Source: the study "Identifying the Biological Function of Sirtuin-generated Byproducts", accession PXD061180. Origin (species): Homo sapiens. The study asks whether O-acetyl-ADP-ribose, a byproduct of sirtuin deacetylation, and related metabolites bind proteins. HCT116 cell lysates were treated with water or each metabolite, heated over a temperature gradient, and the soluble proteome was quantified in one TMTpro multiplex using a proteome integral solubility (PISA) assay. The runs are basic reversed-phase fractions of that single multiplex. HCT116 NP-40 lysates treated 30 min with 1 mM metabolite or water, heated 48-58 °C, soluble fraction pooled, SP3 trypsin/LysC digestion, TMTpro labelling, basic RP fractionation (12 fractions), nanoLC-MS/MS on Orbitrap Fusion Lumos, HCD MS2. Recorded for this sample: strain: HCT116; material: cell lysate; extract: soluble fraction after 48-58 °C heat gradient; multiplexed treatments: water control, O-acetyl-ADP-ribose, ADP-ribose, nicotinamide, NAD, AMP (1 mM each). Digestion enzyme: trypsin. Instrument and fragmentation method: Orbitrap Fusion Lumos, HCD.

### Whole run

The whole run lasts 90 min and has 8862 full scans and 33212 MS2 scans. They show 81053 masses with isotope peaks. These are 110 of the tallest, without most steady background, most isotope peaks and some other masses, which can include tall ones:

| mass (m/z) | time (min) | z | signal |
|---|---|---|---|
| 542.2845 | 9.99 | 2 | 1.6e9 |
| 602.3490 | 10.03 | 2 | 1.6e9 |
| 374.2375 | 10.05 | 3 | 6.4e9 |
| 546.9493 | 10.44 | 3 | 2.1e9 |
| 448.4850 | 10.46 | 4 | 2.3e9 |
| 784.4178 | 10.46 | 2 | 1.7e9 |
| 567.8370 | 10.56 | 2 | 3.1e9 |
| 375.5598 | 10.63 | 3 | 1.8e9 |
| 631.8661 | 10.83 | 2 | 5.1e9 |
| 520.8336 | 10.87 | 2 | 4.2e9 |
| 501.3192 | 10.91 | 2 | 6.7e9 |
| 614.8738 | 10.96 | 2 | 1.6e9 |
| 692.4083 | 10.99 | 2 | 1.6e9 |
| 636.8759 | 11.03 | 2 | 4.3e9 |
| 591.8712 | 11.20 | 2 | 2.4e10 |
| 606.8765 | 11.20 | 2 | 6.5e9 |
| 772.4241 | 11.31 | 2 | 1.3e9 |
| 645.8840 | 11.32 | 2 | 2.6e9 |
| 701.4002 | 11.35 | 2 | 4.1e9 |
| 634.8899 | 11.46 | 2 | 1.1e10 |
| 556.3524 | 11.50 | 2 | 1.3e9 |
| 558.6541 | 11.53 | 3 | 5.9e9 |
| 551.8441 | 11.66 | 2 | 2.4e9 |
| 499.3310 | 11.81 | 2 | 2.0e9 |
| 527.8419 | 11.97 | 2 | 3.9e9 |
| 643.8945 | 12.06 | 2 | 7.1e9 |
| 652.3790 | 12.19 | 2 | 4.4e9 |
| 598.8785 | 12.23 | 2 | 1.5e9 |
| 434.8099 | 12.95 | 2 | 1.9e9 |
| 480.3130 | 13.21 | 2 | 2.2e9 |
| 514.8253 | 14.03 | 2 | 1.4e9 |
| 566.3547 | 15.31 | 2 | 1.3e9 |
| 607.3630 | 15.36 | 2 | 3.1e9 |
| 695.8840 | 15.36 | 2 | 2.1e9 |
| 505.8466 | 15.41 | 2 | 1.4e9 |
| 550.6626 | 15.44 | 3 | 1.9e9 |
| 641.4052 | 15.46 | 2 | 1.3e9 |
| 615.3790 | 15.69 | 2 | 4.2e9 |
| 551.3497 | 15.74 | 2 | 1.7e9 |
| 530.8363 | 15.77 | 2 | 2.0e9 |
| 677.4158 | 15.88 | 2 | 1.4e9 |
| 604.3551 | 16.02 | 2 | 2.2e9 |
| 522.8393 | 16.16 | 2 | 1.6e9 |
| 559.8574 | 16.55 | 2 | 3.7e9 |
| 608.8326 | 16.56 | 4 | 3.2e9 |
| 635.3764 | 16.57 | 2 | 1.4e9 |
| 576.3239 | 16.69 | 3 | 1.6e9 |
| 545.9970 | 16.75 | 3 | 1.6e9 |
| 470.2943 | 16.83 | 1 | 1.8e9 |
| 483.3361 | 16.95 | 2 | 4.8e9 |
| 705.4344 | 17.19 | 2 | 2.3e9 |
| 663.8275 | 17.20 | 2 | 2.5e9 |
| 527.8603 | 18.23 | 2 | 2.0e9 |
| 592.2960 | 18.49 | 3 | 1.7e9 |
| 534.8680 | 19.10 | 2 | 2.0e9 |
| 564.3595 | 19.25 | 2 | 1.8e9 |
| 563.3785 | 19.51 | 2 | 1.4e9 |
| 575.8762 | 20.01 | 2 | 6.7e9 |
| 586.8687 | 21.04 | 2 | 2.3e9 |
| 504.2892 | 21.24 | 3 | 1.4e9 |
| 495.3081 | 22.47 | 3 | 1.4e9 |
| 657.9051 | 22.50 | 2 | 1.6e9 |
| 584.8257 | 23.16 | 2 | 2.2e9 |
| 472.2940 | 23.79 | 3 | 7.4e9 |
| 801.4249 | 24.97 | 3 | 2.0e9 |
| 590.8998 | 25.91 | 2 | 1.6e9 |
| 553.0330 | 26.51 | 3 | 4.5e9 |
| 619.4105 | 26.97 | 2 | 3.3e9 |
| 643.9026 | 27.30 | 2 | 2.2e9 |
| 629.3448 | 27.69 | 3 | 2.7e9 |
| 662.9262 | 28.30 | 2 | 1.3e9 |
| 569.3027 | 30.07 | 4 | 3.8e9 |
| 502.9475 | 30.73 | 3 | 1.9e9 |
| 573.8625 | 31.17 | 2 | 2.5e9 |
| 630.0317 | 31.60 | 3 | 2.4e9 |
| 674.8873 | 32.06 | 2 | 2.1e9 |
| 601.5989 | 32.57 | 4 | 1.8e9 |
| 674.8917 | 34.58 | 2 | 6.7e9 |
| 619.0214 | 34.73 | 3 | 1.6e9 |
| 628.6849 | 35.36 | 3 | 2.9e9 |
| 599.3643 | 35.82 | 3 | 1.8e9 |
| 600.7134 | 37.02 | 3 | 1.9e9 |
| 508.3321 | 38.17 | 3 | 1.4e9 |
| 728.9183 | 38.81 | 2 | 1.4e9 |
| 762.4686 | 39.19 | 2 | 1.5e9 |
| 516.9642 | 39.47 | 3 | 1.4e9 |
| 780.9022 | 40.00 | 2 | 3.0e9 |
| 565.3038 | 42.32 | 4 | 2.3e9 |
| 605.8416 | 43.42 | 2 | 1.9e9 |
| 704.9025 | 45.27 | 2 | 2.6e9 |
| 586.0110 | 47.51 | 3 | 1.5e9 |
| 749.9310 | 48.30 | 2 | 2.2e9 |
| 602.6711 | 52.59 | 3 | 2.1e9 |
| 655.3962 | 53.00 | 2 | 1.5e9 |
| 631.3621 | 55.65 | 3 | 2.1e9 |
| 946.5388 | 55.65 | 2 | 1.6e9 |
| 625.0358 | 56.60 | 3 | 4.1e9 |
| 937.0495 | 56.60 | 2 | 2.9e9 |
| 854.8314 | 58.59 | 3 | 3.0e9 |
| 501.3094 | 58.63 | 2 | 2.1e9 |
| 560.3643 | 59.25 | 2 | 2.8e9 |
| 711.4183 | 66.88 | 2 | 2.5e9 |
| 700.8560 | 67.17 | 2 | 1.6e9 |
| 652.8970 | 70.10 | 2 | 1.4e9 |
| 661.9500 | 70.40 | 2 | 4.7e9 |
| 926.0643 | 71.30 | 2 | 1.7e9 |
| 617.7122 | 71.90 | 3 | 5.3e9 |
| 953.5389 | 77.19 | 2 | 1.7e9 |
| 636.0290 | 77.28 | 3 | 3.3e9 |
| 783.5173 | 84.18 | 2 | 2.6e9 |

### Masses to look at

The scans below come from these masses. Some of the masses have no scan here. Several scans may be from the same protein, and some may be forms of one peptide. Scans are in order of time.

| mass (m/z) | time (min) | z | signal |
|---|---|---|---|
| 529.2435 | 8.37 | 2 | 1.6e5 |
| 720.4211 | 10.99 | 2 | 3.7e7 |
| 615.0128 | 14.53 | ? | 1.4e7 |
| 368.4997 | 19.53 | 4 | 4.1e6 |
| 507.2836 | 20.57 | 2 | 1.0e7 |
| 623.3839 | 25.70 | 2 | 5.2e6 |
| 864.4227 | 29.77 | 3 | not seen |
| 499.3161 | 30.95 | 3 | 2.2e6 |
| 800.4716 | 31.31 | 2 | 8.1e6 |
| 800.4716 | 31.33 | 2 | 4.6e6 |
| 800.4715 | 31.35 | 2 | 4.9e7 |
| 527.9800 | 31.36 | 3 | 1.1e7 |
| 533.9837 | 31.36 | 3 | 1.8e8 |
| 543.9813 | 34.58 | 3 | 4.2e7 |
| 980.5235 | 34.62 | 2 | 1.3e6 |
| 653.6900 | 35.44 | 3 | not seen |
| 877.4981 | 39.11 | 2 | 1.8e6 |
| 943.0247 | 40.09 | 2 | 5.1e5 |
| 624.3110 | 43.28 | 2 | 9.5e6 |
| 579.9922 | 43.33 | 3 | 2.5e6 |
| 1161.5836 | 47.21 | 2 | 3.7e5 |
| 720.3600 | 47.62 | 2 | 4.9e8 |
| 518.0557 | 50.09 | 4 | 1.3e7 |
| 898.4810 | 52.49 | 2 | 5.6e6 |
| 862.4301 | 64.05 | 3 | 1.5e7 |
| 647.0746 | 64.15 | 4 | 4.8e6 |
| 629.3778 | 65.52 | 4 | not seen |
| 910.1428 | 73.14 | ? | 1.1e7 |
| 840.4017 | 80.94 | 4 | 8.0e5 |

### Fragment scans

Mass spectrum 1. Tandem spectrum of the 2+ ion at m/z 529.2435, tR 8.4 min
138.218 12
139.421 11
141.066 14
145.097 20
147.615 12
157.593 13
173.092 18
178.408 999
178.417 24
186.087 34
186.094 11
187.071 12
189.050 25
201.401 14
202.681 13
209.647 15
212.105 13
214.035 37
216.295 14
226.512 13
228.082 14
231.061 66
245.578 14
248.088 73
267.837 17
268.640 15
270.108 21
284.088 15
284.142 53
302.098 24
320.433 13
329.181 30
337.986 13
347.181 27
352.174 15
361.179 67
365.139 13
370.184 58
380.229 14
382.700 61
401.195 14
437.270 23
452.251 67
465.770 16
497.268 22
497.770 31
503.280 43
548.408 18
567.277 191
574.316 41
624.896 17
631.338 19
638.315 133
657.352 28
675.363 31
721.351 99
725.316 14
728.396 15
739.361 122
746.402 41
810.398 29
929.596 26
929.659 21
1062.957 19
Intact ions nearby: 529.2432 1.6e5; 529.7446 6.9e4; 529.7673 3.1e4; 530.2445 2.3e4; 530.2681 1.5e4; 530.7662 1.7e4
Proposed peptide: [TMTpro]-M[Oxidation]DATAND - very strong
Peak identities:
248.088 y2
452.251 b1
567.277 b2
638.315 b3
739.361 b4
810.398 b5
231.061 y2-NH3
302.098 y3-NH3
503.280 b2-CH4SO
574.316 b3-CH4SO
675.363 b4-CH4SO
721.351 b4-H2O
746.402 b5-CH4SO

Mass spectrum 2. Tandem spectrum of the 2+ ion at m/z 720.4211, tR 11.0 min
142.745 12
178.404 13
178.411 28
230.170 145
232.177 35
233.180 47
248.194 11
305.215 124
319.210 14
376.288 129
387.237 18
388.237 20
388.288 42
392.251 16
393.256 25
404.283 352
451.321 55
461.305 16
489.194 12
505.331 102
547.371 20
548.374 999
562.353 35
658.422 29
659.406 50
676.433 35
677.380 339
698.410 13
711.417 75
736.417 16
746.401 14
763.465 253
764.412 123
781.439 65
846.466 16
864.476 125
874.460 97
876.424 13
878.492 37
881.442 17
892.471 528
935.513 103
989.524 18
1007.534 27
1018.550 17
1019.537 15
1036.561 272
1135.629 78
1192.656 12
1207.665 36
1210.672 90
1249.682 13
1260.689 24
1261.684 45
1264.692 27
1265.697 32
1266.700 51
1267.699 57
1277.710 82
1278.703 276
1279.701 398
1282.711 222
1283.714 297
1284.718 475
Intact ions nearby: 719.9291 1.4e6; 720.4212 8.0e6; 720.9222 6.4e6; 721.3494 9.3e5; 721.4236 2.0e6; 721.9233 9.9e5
Proposed peptide: [TMTpro]-VTGDSQPK[TMTpro] - very strong
Peak identities:
451.321 y1
548.374 y2
676.433 y3
763.465 y4
878.492 y5
935.513 y6
1036.561 y7
404.283 b1
505.331 b2
562.353 b3
677.380 b4
764.412 b5
892.471 b6
989.524 b7
658.422 y3-H2O
659.406 y3-NH3
1018.550 y7-H2O
1019.537 y7-NH3
746.401 b5-H2O
874.460 b6-H2O
376.288 a1
736.417 a5
864.476 a6
711.417 prec-H2O++
305.215 whole tag

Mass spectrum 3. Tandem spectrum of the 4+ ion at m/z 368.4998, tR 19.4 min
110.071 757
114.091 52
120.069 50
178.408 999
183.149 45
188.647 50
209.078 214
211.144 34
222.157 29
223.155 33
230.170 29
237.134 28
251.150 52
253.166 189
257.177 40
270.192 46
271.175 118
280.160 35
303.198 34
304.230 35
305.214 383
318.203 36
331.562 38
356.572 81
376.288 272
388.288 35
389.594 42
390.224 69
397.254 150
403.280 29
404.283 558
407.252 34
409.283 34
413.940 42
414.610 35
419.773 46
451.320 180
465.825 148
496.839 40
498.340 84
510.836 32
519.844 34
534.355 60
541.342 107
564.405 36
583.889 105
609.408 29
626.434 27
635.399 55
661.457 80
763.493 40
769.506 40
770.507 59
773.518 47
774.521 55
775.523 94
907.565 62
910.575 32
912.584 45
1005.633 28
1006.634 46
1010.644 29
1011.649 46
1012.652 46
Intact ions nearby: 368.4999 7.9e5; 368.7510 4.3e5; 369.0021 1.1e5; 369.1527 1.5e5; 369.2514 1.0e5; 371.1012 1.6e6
Proposed peptide: [TMTpro]-VHLRPLK[TMTpro] - very strong
Peak identities:
451.320 y1
564.405 y2
661.457 y3
409.283 y4++
465.825 y5++
534.355 y6++
356.572 y6+++
404.283 b1
541.342 b2
271.175 b2++
303.198 b5+++
510.836 b6++
397.254 b4-NH3++
376.288 a1
626.434 a3
183.149 internal PL-CO
211.144 internal PL
223.155 internal HL-CO
251.150 internal HL
270.192 internal LR
407.252 internal HLR
110.071 immonium H
305.214 whole tag

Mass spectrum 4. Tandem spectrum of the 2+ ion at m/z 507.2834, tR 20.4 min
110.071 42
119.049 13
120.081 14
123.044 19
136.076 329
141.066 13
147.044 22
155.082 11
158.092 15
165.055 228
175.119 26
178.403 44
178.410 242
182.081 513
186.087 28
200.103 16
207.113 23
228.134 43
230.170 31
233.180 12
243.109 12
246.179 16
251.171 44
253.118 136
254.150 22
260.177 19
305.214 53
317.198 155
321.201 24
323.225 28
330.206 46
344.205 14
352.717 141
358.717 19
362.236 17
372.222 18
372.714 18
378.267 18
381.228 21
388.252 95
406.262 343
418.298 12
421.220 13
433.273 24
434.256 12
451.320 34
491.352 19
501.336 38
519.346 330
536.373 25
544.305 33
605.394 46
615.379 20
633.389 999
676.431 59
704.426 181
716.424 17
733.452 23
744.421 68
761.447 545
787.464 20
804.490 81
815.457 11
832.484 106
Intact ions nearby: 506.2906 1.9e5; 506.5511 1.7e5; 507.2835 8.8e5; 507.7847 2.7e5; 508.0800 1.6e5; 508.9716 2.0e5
Proposed peptide: [TMTpro]-TLNAGAY - very strong
Peak identities:
182.081 y1
253.118 y2
406.262 b1
519.346 b2
633.389 b3
704.426 b4
761.447 b5
832.484 b6
501.336 b2-H2O
615.379 b3-H2O
744.421 b5-NH3
815.457 b6-NH3
378.267 a1
491.352 a2
605.394 a3
676.431 a4
733.452 a5
804.490 a6
158.092 internal NA-CO
186.087 internal NA
200.103 internal AGA
228.134 internal LN
243.109 internal NAG
136.076 immonium Y
305.214 whole tag

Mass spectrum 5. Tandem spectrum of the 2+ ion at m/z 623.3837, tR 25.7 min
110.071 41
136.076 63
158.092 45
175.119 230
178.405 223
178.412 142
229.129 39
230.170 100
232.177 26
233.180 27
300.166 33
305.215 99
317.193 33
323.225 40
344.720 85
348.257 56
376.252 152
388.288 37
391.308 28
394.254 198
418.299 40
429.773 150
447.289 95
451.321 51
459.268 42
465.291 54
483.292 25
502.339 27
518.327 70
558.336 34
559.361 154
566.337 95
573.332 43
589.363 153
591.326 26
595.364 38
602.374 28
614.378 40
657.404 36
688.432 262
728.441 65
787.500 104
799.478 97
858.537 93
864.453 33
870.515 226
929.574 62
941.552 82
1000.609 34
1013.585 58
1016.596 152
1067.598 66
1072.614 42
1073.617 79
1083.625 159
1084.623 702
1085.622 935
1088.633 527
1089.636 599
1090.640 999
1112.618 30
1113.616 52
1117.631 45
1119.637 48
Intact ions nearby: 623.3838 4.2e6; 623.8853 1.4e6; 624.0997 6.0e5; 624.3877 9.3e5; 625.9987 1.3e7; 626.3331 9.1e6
Proposed peptide: [TMTpro]-AAAAVVAAAAR - very strong
Peak identities:
175.119 y1
317.193 y3
459.268 y5
558.336 y6
657.404 y7
728.441 y8
799.478 y9
870.515 y10
376.252 b1
447.289 b2
518.327 b3
589.363 b4
688.432 b5
787.500 b6
858.537 b7
929.574 b8
1000.609 b9
158.092 y1-NH3
229.129 y2-NH3
300.166 y3-NH3
348.257 a1
614.378 prec-H2O++
305.215 whole tag

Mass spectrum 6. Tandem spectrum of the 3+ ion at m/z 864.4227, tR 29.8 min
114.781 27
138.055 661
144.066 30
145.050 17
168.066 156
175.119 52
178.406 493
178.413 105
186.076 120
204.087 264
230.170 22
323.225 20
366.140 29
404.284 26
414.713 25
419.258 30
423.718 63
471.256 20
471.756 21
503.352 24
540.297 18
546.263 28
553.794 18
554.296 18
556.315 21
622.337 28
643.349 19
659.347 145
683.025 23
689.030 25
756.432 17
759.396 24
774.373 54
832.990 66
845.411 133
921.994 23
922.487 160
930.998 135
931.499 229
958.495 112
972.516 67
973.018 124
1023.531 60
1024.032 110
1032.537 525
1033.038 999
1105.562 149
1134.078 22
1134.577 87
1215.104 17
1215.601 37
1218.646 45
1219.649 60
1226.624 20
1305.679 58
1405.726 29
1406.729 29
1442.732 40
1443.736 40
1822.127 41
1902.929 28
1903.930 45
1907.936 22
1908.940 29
Proposed peptide: [TMTpro]-NHSIFLADINQER, glycosylated (about 730 Da of glycan, composition uncertain) - strong
Peak identities:
175.119 y1
546.263 y4
659.347 y5
774.373 y6
845.411 y7
958.495 y8
1105.562 y9
1218.646 y10
1305.679 y11
1442.732 y12
419.258 b1
556.315 b2
643.349 b3
756.432 b4
138.055 ox HexNAc fragment
144.066 ox HexNAc fragment
168.066 ox HexNAc-2H2O
186.076 ox HexNAc-H2O
204.087 ox HexNAc
366.140 ox HexHexNAc
930.998 Y0++
1032.537 Y1++
1134.078 Y2++
1215.104 Y3++
931.499 Y0++ isotope
1033.038 Y1++ isotope
1215.601 Y3++ isotope
1219.649 y10 isotope
1443.736 y12 isotope

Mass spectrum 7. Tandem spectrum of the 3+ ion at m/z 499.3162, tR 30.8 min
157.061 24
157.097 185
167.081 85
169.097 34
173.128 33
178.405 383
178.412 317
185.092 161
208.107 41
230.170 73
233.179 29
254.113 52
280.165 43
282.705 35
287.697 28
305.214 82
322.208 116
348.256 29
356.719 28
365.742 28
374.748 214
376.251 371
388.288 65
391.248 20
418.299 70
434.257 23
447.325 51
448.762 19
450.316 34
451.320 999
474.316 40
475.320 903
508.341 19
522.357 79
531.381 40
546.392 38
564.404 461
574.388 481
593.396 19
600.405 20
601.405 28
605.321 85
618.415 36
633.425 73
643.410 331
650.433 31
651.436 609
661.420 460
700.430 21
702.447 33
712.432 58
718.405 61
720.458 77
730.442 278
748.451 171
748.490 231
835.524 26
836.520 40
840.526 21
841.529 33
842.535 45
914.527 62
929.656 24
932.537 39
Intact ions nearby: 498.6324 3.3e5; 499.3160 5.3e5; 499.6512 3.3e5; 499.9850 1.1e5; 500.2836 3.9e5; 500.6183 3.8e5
Proposed peptide: [TMTpro]-AVVSSPSLK[TMTpro] - very strong
Peak identities:
451.320 y1
564.404 y2
282.705 y2++
651.436 y3
748.490 y4
374.748 y4++
835.524 y5
376.251 b1
475.320 b2
574.388 b3
661.420 b4
748.451 b5
932.537 b7
633.425 y3-H2O
365.742 y4-H2O++
643.410 b4-H2O
730.442 b5-H2O
914.527 b7-H2O
348.256 a1
447.325 a2
546.392 a3
720.458 a5
157.097 internal SP-CO
167.081 internal SP-H2O
185.092 internal SP
305.214 whole tag

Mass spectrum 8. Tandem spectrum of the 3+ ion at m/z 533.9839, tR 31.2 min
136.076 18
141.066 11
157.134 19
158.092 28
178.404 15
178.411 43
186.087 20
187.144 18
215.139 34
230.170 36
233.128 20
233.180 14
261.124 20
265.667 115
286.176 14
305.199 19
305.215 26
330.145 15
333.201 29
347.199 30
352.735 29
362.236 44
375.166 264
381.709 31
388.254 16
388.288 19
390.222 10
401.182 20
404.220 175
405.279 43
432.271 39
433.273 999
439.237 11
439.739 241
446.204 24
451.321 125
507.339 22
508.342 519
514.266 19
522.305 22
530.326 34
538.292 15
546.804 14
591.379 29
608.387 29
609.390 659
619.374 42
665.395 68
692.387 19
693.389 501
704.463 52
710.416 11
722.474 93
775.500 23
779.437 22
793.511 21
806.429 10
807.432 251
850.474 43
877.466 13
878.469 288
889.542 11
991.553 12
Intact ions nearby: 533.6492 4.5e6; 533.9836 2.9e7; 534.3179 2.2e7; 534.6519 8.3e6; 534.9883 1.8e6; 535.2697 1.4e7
Proposed peptide: [TMTpro]-GAPYNALTGK[TMTpro] - very strong
Peak identities:
451.321 y1
508.342 y2
609.390 y3
305.199 y3++
722.474 y4
793.511 y5
362.236 b1
433.273 b2
530.326 b3
693.389 b4
807.432 b5
878.469 b6
991.553 b7
591.379 y3-H2O
704.463 y4-H2O
352.735 y4-H2O++
775.500 y5-H2O
388.254 y5-H2O++
889.542 y6-H2O
405.279 a2
665.395 a4
779.437 a5
850.474 a6
158.092 internal NA-CO
186.087 internal NA
187.144 internal LT-CO
215.139 internal LT
233.128 internal PY-CO
261.124 internal PY
286.176 internal ALT
375.166 internal PYN
446.204 internal APYN
136.076 immonium Y
305.215 whole tag

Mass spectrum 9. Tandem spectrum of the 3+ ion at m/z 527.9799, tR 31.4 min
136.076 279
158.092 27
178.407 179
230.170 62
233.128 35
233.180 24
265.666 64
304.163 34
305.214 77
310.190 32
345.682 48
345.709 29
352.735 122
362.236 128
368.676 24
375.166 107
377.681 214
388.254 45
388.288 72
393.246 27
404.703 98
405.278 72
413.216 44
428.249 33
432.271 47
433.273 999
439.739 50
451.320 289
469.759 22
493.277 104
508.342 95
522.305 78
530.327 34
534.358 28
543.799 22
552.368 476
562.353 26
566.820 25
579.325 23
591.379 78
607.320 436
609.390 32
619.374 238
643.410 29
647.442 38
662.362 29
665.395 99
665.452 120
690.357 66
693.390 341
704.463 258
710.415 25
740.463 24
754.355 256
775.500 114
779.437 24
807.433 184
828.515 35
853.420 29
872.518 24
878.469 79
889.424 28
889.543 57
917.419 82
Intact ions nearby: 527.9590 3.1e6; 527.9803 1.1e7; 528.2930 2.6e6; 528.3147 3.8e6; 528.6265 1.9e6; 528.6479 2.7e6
Against scan 8, the neutral mass is about 18.01 Da lighter. Recurring here: that scan's b1, b2, b3, b4, b5, b6, y1 and y2. Shifted by that mass: that scan's y3 to 591.379, y4 to 704.463, y5 to 775.500.
Proposed peptide: [TMTpro]-GAPYNALT[Dehydrated]GK[TMTpro] - strong
Peak identities:
451.320 y1
508.342 y2
591.379 y3
704.463 y4
352.735 y4++
775.500 y5
388.254 y5++
889.543 y6
362.236 b1
433.273 b2
530.327 b3
693.390 b4
807.433 b5
878.469 b6
872.518 y6-NH3
566.820 y8-NH3++
405.278 a2
665.395 a4
779.437 a5
522.305 prec-NH3+++
375.166 internal PYN
136.076 immonium Y
305.214 whole tag

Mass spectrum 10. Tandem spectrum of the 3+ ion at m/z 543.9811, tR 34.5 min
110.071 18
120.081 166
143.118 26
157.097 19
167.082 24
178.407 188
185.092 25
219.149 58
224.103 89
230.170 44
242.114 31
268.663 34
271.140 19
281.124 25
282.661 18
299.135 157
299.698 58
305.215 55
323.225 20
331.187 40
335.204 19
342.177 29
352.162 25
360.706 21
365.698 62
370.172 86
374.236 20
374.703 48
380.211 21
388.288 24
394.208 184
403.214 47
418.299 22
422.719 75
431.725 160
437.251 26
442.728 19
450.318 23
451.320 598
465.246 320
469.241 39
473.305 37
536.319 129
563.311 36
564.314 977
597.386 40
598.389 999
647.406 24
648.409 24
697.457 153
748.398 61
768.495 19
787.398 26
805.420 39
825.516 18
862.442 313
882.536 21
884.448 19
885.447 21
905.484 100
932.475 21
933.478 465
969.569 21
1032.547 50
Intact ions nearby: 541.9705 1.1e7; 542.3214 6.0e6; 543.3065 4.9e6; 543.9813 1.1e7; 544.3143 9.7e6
Proposed peptide: [TMTpro]-C[Carbamidomethyl]VPSGGAVFK[TMTpro] - very strong
Peak identities:
451.320 y1
598.389 y2
299.698 y2++
697.457 y3
768.495 y4
825.516 y5
882.536 y6
969.569 y7
465.246 b1
564.314 b2
748.398 b4
805.420 b5
862.442 b6
933.478 b7
1032.547 b8
437.251 a1
536.319 a2
905.484 a7
157.097 internal PS-CO
167.082 internal PS-H2O
185.092 internal PS
224.103 internal PSG-H2O
242.114 internal PSG
299.135 internal PSGG
370.172 internal PSGGA
469.241 internal PSGGAV
120.081 immonium F
305.215 whole tag

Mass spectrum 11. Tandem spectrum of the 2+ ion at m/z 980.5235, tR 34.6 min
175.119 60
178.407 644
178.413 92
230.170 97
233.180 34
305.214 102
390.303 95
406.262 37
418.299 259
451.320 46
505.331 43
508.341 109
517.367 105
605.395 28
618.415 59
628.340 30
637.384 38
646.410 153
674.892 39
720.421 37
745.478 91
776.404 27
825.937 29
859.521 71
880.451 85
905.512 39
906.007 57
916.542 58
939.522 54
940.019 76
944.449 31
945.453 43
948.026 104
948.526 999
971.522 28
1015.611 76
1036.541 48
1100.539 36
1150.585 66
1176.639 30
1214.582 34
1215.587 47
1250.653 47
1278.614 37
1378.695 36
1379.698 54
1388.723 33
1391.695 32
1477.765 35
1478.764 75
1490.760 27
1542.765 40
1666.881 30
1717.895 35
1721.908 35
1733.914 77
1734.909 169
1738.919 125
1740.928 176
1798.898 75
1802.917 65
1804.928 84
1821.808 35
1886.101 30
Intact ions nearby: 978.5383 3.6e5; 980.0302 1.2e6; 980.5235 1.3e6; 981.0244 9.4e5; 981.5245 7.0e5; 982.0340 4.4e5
Proposed peptide: [TMTpro]-IVEVNGVC[Carbamidomethyl]M[Oxidation]EGK[TMTpro] as its M+1 isotope - moderate
Peak identities:
451.320 y1
508.341 y2
637.384 y3
944.449 y5
1100.539 y7
1214.582 y8
418.299 b1
517.367 b2
646.410 b3
745.478 b4
859.521 b5
916.542 b6
1015.611 b7
720.421 y4-CH4SO
880.451 y5-CH4SO
1036.541 y7-CH4SO
1150.585 y8-CH4SO
1378.695 y10-CH4SO
1477.765 y11-CH4SO
390.303 a1
618.415 a3
948.026 prec-CH4SO++
971.522 prec-NH3++
305.214 whole tag
945.453 y5 isotope
948.526 prec-CH4SO++ isotope
1215.587 y8 isotope
1379.698 y10-CH4SO isotope
1478.764 y11-CH4SO isotope

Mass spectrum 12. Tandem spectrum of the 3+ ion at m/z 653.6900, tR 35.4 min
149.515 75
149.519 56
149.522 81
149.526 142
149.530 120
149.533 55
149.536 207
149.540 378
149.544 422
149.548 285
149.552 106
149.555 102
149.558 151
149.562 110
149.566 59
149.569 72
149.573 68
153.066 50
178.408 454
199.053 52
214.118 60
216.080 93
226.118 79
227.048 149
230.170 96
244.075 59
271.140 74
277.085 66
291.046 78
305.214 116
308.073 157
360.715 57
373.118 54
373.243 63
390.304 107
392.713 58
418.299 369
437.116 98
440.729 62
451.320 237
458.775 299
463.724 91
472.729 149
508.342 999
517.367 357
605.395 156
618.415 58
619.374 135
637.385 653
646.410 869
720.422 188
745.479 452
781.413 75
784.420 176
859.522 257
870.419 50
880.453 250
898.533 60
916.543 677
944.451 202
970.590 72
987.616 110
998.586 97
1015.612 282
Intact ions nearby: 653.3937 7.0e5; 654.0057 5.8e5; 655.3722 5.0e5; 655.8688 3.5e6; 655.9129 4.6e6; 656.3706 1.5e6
Proposed peptide: [TMTpro]-IVEVNGVC[Carbamidomethyl]M[Oxidation]EGK[TMTpro] - very strong
Peak identities:
451.320 y1
508.342 y2
637.385 y3
784.420 y4
392.713 y4++
944.451 y5
472.729 y5++
418.299 b1
517.367 b2
646.410 b3
745.479 b4
859.522 b5
916.543 b6
1015.612 b7
619.374 y3-H2O
720.422 y4-CH4SO
360.715 y4-CH4SO++
880.453 y5-CH4SO
440.729 y5-CH4SO++
463.724 y5-H2O++
898.533 b6-H2O
998.586 b7-NH3
390.304 a1
618.415 a3
987.616 a7
214.118 internal VN
271.140 internal VNG
277.085 internal M[Oxidation]E
308.073 internal C[Carbamidomethyl]M[Oxidation]
437.116 internal C[Carbamidomethyl]M[Oxidation]E
305.214 whole tag

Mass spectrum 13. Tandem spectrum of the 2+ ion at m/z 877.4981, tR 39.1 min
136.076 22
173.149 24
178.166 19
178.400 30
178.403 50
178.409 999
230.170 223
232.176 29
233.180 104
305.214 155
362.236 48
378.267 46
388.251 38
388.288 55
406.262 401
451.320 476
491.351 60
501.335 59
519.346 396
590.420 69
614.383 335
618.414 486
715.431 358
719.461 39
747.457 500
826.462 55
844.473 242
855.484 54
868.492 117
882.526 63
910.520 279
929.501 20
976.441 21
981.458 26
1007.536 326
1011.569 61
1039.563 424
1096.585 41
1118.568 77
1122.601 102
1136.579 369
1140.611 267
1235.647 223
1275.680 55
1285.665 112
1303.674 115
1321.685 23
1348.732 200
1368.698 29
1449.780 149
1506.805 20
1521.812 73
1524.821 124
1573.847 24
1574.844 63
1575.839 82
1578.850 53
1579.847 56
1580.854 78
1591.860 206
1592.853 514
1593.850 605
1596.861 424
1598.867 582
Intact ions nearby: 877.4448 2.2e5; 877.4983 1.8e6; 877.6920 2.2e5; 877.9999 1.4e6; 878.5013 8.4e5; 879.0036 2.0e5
Proposed peptide: [TMTpro]-TLVEYETYK[TMTpro] - very strong
Peak identities:
451.320 y1
614.383 y2
715.431 y3
844.473 y4
1007.536 y5
1136.579 y6
1235.647 y7
1348.732 y8
406.262 b1
519.346 b2
618.414 b3
747.457 b4
910.520 b5
1039.563 b6
1140.611 b7
1303.674 b8
826.462 y4-H2O
1118.568 y6-H2O
501.335 b2-H2O
1122.601 b7-H2O
1285.665 b8-H2O
378.267 a1
491.351 a2
590.420 a3
719.461 a4
882.526 a5
1011.569 a6
1275.680 a8
868.492 prec-H2O++
136.076 immonium Y
305.214 whole tag

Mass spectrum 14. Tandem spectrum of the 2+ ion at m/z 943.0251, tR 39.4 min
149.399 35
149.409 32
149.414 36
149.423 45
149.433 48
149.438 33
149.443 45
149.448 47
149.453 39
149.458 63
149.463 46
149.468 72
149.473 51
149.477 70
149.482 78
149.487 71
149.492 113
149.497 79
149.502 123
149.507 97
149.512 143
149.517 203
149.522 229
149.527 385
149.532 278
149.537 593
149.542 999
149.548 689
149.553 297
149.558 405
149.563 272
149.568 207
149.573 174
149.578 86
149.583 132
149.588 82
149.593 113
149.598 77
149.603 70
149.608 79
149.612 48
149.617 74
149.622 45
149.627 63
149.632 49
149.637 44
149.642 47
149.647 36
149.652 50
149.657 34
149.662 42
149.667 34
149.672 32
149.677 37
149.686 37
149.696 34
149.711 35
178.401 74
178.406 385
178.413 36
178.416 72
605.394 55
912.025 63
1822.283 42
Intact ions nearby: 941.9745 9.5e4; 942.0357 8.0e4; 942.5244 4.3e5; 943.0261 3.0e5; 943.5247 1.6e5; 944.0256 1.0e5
Proposed peptide: no peptide assigned

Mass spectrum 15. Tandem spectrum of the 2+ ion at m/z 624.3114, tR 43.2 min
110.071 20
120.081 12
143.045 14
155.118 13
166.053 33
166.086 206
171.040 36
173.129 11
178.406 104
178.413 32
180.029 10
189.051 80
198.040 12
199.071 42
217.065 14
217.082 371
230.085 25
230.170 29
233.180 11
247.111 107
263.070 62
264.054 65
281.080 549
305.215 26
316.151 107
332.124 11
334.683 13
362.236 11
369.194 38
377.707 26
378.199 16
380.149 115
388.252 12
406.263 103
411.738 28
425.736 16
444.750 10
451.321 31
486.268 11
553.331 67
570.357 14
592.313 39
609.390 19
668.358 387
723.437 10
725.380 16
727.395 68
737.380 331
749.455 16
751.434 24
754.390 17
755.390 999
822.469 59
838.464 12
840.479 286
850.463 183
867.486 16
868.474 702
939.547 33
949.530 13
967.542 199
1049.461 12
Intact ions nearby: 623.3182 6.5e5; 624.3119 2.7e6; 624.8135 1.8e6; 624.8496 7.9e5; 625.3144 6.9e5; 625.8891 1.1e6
Proposed peptide: [TMTpro]-TFDSIVM[Oxidation]D - very strong
Peak identities:
281.080 y2
380.149 y3
406.263 b1
553.331 b2
668.358 b3
755.390 b4
868.474 b5
967.542 b6
217.082 y2-CH4SO
263.070 y2-H2O
316.151 y3-CH4SO
737.380 b4-H2O
850.463 b5-H2O
949.530 b6-H2O
727.395 a4
840.479 a5
939.547 a6
592.313 prec-CH4SO++
247.111 internal VM[Oxidation]
120.081 immonium F
305.215 whole tag

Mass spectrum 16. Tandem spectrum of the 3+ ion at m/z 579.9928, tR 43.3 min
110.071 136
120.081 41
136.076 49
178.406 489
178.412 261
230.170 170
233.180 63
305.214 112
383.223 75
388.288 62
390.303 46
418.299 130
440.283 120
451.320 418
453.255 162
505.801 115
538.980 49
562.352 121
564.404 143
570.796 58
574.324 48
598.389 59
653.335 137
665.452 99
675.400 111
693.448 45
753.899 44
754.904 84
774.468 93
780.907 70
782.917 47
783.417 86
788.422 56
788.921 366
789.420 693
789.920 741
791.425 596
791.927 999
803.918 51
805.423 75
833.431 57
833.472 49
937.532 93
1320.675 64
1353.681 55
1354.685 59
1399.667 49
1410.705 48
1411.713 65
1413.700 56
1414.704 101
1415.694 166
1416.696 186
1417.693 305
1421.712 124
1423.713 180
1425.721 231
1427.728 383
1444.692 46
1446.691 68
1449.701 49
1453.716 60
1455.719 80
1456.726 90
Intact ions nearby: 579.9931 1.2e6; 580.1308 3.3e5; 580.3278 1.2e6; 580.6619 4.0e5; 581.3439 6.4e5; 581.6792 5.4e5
Proposed peptide: [TMTpro]-LTNAEGVEFK[TMTpro] plus a sodium ion in place of a proton (+21.982 Da), site not determined - very weak
Peak identities:
451.320 y1
598.389 y2
453.255 y5++
1320.675 y9
418.299 b1
833.472 b5
390.303 a1
120.081 immonium F
305.214 whole tag

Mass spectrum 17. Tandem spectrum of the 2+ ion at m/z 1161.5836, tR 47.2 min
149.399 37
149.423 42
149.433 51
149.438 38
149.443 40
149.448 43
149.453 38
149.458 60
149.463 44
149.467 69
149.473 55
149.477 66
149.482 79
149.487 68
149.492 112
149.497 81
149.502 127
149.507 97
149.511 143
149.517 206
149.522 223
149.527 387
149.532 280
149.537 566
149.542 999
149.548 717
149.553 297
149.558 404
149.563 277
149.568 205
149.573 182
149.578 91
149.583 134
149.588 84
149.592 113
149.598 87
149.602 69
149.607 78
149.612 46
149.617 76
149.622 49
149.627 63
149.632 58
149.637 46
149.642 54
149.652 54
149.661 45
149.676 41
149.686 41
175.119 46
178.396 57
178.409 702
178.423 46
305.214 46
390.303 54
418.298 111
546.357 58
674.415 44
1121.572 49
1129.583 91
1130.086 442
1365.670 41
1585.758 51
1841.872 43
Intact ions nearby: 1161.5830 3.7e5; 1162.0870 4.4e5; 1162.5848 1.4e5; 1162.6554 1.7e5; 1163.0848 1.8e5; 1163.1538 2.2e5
Proposed peptide: [TMTpro]-LQQGYNAM[Oxidation]GFSQGGQFLR - weak
Peak identities:
175.119 y1
418.298 b1
546.357 b2
674.415 b3
390.303 a1
1129.583 prec-CH4SO++
305.214 whole tag

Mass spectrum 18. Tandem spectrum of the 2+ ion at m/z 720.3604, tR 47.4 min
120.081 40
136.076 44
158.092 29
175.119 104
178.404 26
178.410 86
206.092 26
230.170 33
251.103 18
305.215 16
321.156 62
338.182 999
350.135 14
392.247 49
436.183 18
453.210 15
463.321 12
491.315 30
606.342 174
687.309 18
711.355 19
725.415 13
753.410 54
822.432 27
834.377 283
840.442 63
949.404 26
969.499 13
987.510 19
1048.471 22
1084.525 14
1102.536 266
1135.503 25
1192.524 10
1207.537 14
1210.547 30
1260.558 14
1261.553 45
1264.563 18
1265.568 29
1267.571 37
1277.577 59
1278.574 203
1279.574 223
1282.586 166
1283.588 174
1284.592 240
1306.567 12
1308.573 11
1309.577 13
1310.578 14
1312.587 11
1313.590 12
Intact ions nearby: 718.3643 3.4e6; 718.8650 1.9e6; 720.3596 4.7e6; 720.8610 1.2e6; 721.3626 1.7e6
Proposed peptide: [TMTpro]-SVDFSFDYR - very strong
Peak identities:
175.119 y1
338.182 y2
453.210 y3
687.309 y5
834.377 y6
949.404 y7
1048.471 y8
392.247 b1
491.315 b2
606.342 b3
753.410 b4
840.442 b5
987.510 b6
1102.536 b7
158.092 y1-NH3
321.156 y2-NH3
436.183 y3-NH3
822.432 b5-H2O
969.499 b6-H2O
1084.525 b7-H2O
463.321 a2
725.415 a4
711.355 prec-H2O++
350.135 internal DFS
120.081 immonium F
136.076 immonium Y
305.215 whole tag

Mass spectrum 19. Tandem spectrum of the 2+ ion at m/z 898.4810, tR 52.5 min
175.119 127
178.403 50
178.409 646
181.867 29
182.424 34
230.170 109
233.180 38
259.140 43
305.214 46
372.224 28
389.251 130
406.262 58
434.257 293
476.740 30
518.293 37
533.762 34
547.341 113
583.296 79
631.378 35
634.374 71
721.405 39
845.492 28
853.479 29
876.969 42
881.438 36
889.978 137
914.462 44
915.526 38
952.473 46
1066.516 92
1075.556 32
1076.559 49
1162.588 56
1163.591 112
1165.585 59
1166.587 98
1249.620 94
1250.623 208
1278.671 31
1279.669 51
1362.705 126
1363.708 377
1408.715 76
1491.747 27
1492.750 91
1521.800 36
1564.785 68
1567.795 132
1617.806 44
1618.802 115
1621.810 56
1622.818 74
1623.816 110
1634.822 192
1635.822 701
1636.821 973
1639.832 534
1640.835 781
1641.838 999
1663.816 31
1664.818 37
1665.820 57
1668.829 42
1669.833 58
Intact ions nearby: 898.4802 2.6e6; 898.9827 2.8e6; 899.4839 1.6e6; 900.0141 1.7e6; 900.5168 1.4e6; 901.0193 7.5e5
Proposed peptide: [TMTpro]-ELSSC[Carbamidomethyl]ANVLELTR - very strong
Peak identities:
175.119 y1
389.251 y3
518.293 y4
631.378 y5
915.526 y8
1075.556 y9
1162.588 y10
1249.620 y11
1362.705 y12
434.257 b1
547.341 b2
634.374 b3
721.405 b4
881.438 b5
952.473 b6
1066.516 b7
1165.585 b8
1278.671 b9
259.140 y2-NH3
372.224 y3-NH3
406.262 a1
305.214 whole tag

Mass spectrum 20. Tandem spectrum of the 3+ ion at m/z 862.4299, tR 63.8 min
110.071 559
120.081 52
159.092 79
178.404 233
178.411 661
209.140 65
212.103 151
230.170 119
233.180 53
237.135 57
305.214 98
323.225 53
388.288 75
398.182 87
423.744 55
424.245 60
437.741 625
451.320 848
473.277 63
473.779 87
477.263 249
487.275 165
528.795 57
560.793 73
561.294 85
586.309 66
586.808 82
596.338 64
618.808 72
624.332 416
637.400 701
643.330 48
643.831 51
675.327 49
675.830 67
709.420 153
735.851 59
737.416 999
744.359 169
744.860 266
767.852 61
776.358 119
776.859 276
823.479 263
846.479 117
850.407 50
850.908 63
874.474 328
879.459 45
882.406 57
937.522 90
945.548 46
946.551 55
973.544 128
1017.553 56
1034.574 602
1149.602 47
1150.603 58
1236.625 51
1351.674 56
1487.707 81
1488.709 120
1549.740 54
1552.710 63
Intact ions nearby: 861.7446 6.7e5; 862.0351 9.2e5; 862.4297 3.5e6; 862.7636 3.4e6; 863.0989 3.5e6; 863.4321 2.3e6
Proposed peptide: [TMTpro]-GDFIHVM[Oxidation]DNSDPNWWK[TMTpro] - very strong
Peak identities:
451.320 y1
637.400 y2
823.479 y3
937.522 y4
1034.574 y5
1149.602 y6
1236.625 y7
477.263 b2
624.332 b3
737.416 b4
874.474 b5
437.741 b5++
973.544 b6
487.275 b6++
560.793 b7++
675.327 b9++
776.358 b11++
1017.553 y5-NH3
1487.707 b11-CH4SO
596.338 a3
709.420 a4
846.479 a5
945.548 a6
209.140 internal HV-CO
212.103 internal PN
237.135 internal HV
398.182 internal PNW
110.071 immonium H
120.081 immonium F
159.092 immonium W
305.214 whole tag
561.294 b7++ isotope
675.830 b9++ isotope
946.551 a6 isotope
1150.603 y6 isotope
1488.709 b11-CH4SO isotope

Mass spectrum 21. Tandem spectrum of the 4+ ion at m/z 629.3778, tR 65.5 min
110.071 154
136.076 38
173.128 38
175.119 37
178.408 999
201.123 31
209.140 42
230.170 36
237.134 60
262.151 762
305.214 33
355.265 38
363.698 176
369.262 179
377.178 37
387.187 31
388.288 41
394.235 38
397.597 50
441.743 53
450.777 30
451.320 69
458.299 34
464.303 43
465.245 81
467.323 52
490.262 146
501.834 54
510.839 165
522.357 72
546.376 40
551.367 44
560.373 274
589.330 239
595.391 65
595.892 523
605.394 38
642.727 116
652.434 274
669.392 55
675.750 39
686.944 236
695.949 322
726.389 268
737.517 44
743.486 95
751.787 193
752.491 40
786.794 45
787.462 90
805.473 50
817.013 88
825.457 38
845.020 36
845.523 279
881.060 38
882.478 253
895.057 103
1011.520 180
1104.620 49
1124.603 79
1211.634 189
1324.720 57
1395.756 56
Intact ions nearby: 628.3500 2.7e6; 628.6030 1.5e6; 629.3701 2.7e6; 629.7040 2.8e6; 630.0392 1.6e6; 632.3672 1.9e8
Proposed peptide: [TMTpro]-K[TMTpro]PVSVAISLEGVHVIDSR - very strong
Peak identities:
175.119 y1
262.151 y2
377.178 y3
490.262 y4
589.330 y5
726.389 y6
363.698 y6++
825.457 y7
882.478 y8
441.743 y8++
1011.520 y9
1124.603 y10
1211.634 y11
1324.720 y12
1395.756 y13
737.517 b1
369.262 b1++
467.323 b3++
510.839 b4++
560.373 b5++
595.892 b6++
652.434 b7++
695.949 b8++
752.491 b9++
817.013 b10++
845.523 b11++
895.057 b12++
642.727 b13+++
675.750 b14+++
751.787 b16+++
501.834 b4-H2O++
551.367 b5-H2O++
686.944 b8-H2O++
743.486 b9-H2O++
173.128 internal IS-CO
201.123 internal IS
209.140 internal VH-CO
237.134 internal VH
387.187 internal SLEG
465.245 internal HVID
110.071 immonium H
305.214 whole tag

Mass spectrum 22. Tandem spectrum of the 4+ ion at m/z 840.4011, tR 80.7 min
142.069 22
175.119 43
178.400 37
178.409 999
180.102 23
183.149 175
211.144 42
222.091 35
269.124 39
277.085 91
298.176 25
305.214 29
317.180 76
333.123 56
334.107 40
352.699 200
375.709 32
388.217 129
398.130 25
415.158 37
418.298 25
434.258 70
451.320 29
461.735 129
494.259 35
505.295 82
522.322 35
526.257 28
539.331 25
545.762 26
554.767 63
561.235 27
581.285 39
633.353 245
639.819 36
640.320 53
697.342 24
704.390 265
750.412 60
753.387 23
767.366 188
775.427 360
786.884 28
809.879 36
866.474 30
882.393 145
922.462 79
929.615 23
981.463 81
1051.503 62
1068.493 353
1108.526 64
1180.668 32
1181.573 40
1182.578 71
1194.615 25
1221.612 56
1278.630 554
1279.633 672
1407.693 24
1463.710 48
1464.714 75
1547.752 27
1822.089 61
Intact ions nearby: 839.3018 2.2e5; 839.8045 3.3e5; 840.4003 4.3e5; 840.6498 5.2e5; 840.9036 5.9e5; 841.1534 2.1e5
Proposed peptide: [TMTpro]-EAQAAM[Oxidation]EGLNGQDLM[Oxidation]GQPISVDWC[Carbamidomethyl]FVR - very strong
Peak identities:
175.119 y1
581.285 y4
767.366 y5
882.393 y6
981.463 y7
1068.493 y8
1181.573 y9
1278.630 y10
639.819 y10++
1463.710 y12
434.258 b1
505.295 b2
633.353 b3
704.390 b4
775.427 b5
922.462 b6
1051.503 b7
1108.526 b8
1221.612 b9
183.149 internal PI-CO
211.144 internal PI
277.085 internal M[Oxidation]E
298.176 internal PIS
333.123 internal M[Oxidation]GQ
334.107 internal M[Oxidation]EG
415.158 internal NGQD
305.214 whole tag
640.320 y10++ isotope
1279.633 y10 isotope
1464.714 y12 isotope

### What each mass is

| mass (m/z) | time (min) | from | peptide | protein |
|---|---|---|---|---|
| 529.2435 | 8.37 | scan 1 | [TMTpro]-M[Oxidation]DATAND | PDIA4 (or a close relative) |
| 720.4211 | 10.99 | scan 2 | [TMTpro]-VTGDSQPK[TMTpro] | SRP72 |
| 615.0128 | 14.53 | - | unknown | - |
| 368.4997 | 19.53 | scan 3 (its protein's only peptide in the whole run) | [TMTpro]-VHLRPLK[TMTpro] | AFG3L2 (rests on one peptide) |
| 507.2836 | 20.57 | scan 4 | [TMTpro]-TLNAGAY | PPT1 |
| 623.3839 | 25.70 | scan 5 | [TMTpro]-AAAAVVAAAAR | TRUB1 |
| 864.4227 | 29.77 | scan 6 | [TMTpro]-NHSIFLADINQER, glycosylated (about 730 Da of glycan, composition uncertain) | PPT1 |
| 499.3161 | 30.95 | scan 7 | [TMTpro]-AVVSSPSLK[TMTpro] | TRUB1 |
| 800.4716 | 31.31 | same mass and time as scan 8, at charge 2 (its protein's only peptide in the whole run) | [TMTpro]-GAPYNALTGK[TMTpro] | NENF (rests on one peptide) |
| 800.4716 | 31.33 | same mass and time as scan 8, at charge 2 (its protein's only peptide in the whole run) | [TMTpro]-GAPYNALTGK[TMTpro] | NENF (rests on one peptide) |
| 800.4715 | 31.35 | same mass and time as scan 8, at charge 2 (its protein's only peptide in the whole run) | [TMTpro]-GAPYNALTGK[TMTpro] | NENF (rests on one peptide) |
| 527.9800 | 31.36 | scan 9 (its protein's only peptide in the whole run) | [TMTpro]-GAPYNALT[Dehydrated]GK[TMTpro] | NENF (rests on one peptide) |
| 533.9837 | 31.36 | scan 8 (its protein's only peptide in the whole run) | [TMTpro]-GAPYNALTGK[TMTpro] | NENF (rests on one peptide) |
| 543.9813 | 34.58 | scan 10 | [TMTpro]-C[Carbamidomethyl]VPSGGAVFK[TMTpro] | CFAP298 |
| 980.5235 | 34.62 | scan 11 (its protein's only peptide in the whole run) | [TMTpro]-IVEVNGVC[Carbamidomethyl]M[Oxidation]EGK[TMTpro] as its M+1 isotope (uncertain) | NHERF1, if the peptide is right (rests on one peptide) |
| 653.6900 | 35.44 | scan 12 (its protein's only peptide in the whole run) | [TMTpro]-IVEVNGVC[Carbamidomethyl]M[Oxidation]EGK[TMTpro] | NHERF1 (rests on one peptide) |
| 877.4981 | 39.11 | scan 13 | [TMTpro]-TLVEYETYK[TMTpro] | RBM8A |
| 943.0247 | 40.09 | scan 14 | unknown | - |
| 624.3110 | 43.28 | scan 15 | [TMTpro]-TFDSIVM[Oxidation]D | PDIA4 |
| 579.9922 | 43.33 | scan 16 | [TMTpro]-LTNAEGVEFK[TMTpro] plus a sodium ion in place of a proton (+21.982 Da), site not determined (only a guess) | SRP72, if the peptide is right |
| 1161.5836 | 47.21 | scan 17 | [TMTpro]-LQQGYNAM[Oxidation]GFSQGGQFLR (uncertain) | PPT1, if the peptide is right |
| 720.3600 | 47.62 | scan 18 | [TMTpro]-SVDFSFDYR | PDIA4 |
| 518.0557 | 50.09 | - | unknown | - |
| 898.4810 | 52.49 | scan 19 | [TMTpro]-ELSSC[Carbamidomethyl]ANVLELTR | TRUB1 |
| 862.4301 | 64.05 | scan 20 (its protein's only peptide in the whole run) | [TMTpro]-GDFIHVM[Oxidation]DNSDPNWWK[TMTpro] | GRB2 (rests on one peptide) |
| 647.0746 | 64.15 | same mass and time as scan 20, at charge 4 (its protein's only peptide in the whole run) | [TMTpro]-GDFIHVM[Oxidation]DNSDPNWWK[TMTpro] | GRB2 (rests on one peptide) |
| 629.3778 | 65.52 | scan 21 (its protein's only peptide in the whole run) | [TMTpro]-K[TMTpro]PVSVAISLEGVHVIDSR | FRMD8 (rests on one peptide) |
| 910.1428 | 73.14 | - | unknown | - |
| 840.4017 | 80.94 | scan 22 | [TMTpro]-EAQAAM[Oxidation]EGLNGQDLM[Oxidation]GQPISVDWC[Carbamidomethyl]FVR | RBM8A |

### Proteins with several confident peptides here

- Scans 1, 15 and 18: 3 peptides of Protein disulfide-isomerase A4 (PDIA4, P13667). These scans cover residues 420-428, 534-541 and 583-589 of its 645 residues. 1 of the peptides could also come from a close relative.
- Scans 4 and 6: 2 peptides of Palmitoyl-protein thioesterase 1 (PPT1, P50897). These scans cover residues 166-172 and 197-209 of its 306 residues. Scan 17 may belong here too.
- Scans 5, 7 and 19: 3 peptides of Pseudouridylate synthase TRUB1 (TRUB1, Q8WWH5). These scans cover residues 7-15, 39-49 and 265-277 of its 349 residues.
- Scans 13 and 22: 2 peptides of RNA-binding protein 8A (RBM8A, Q9Y5S9). These scans cover residues 117-152 of its 174 residues.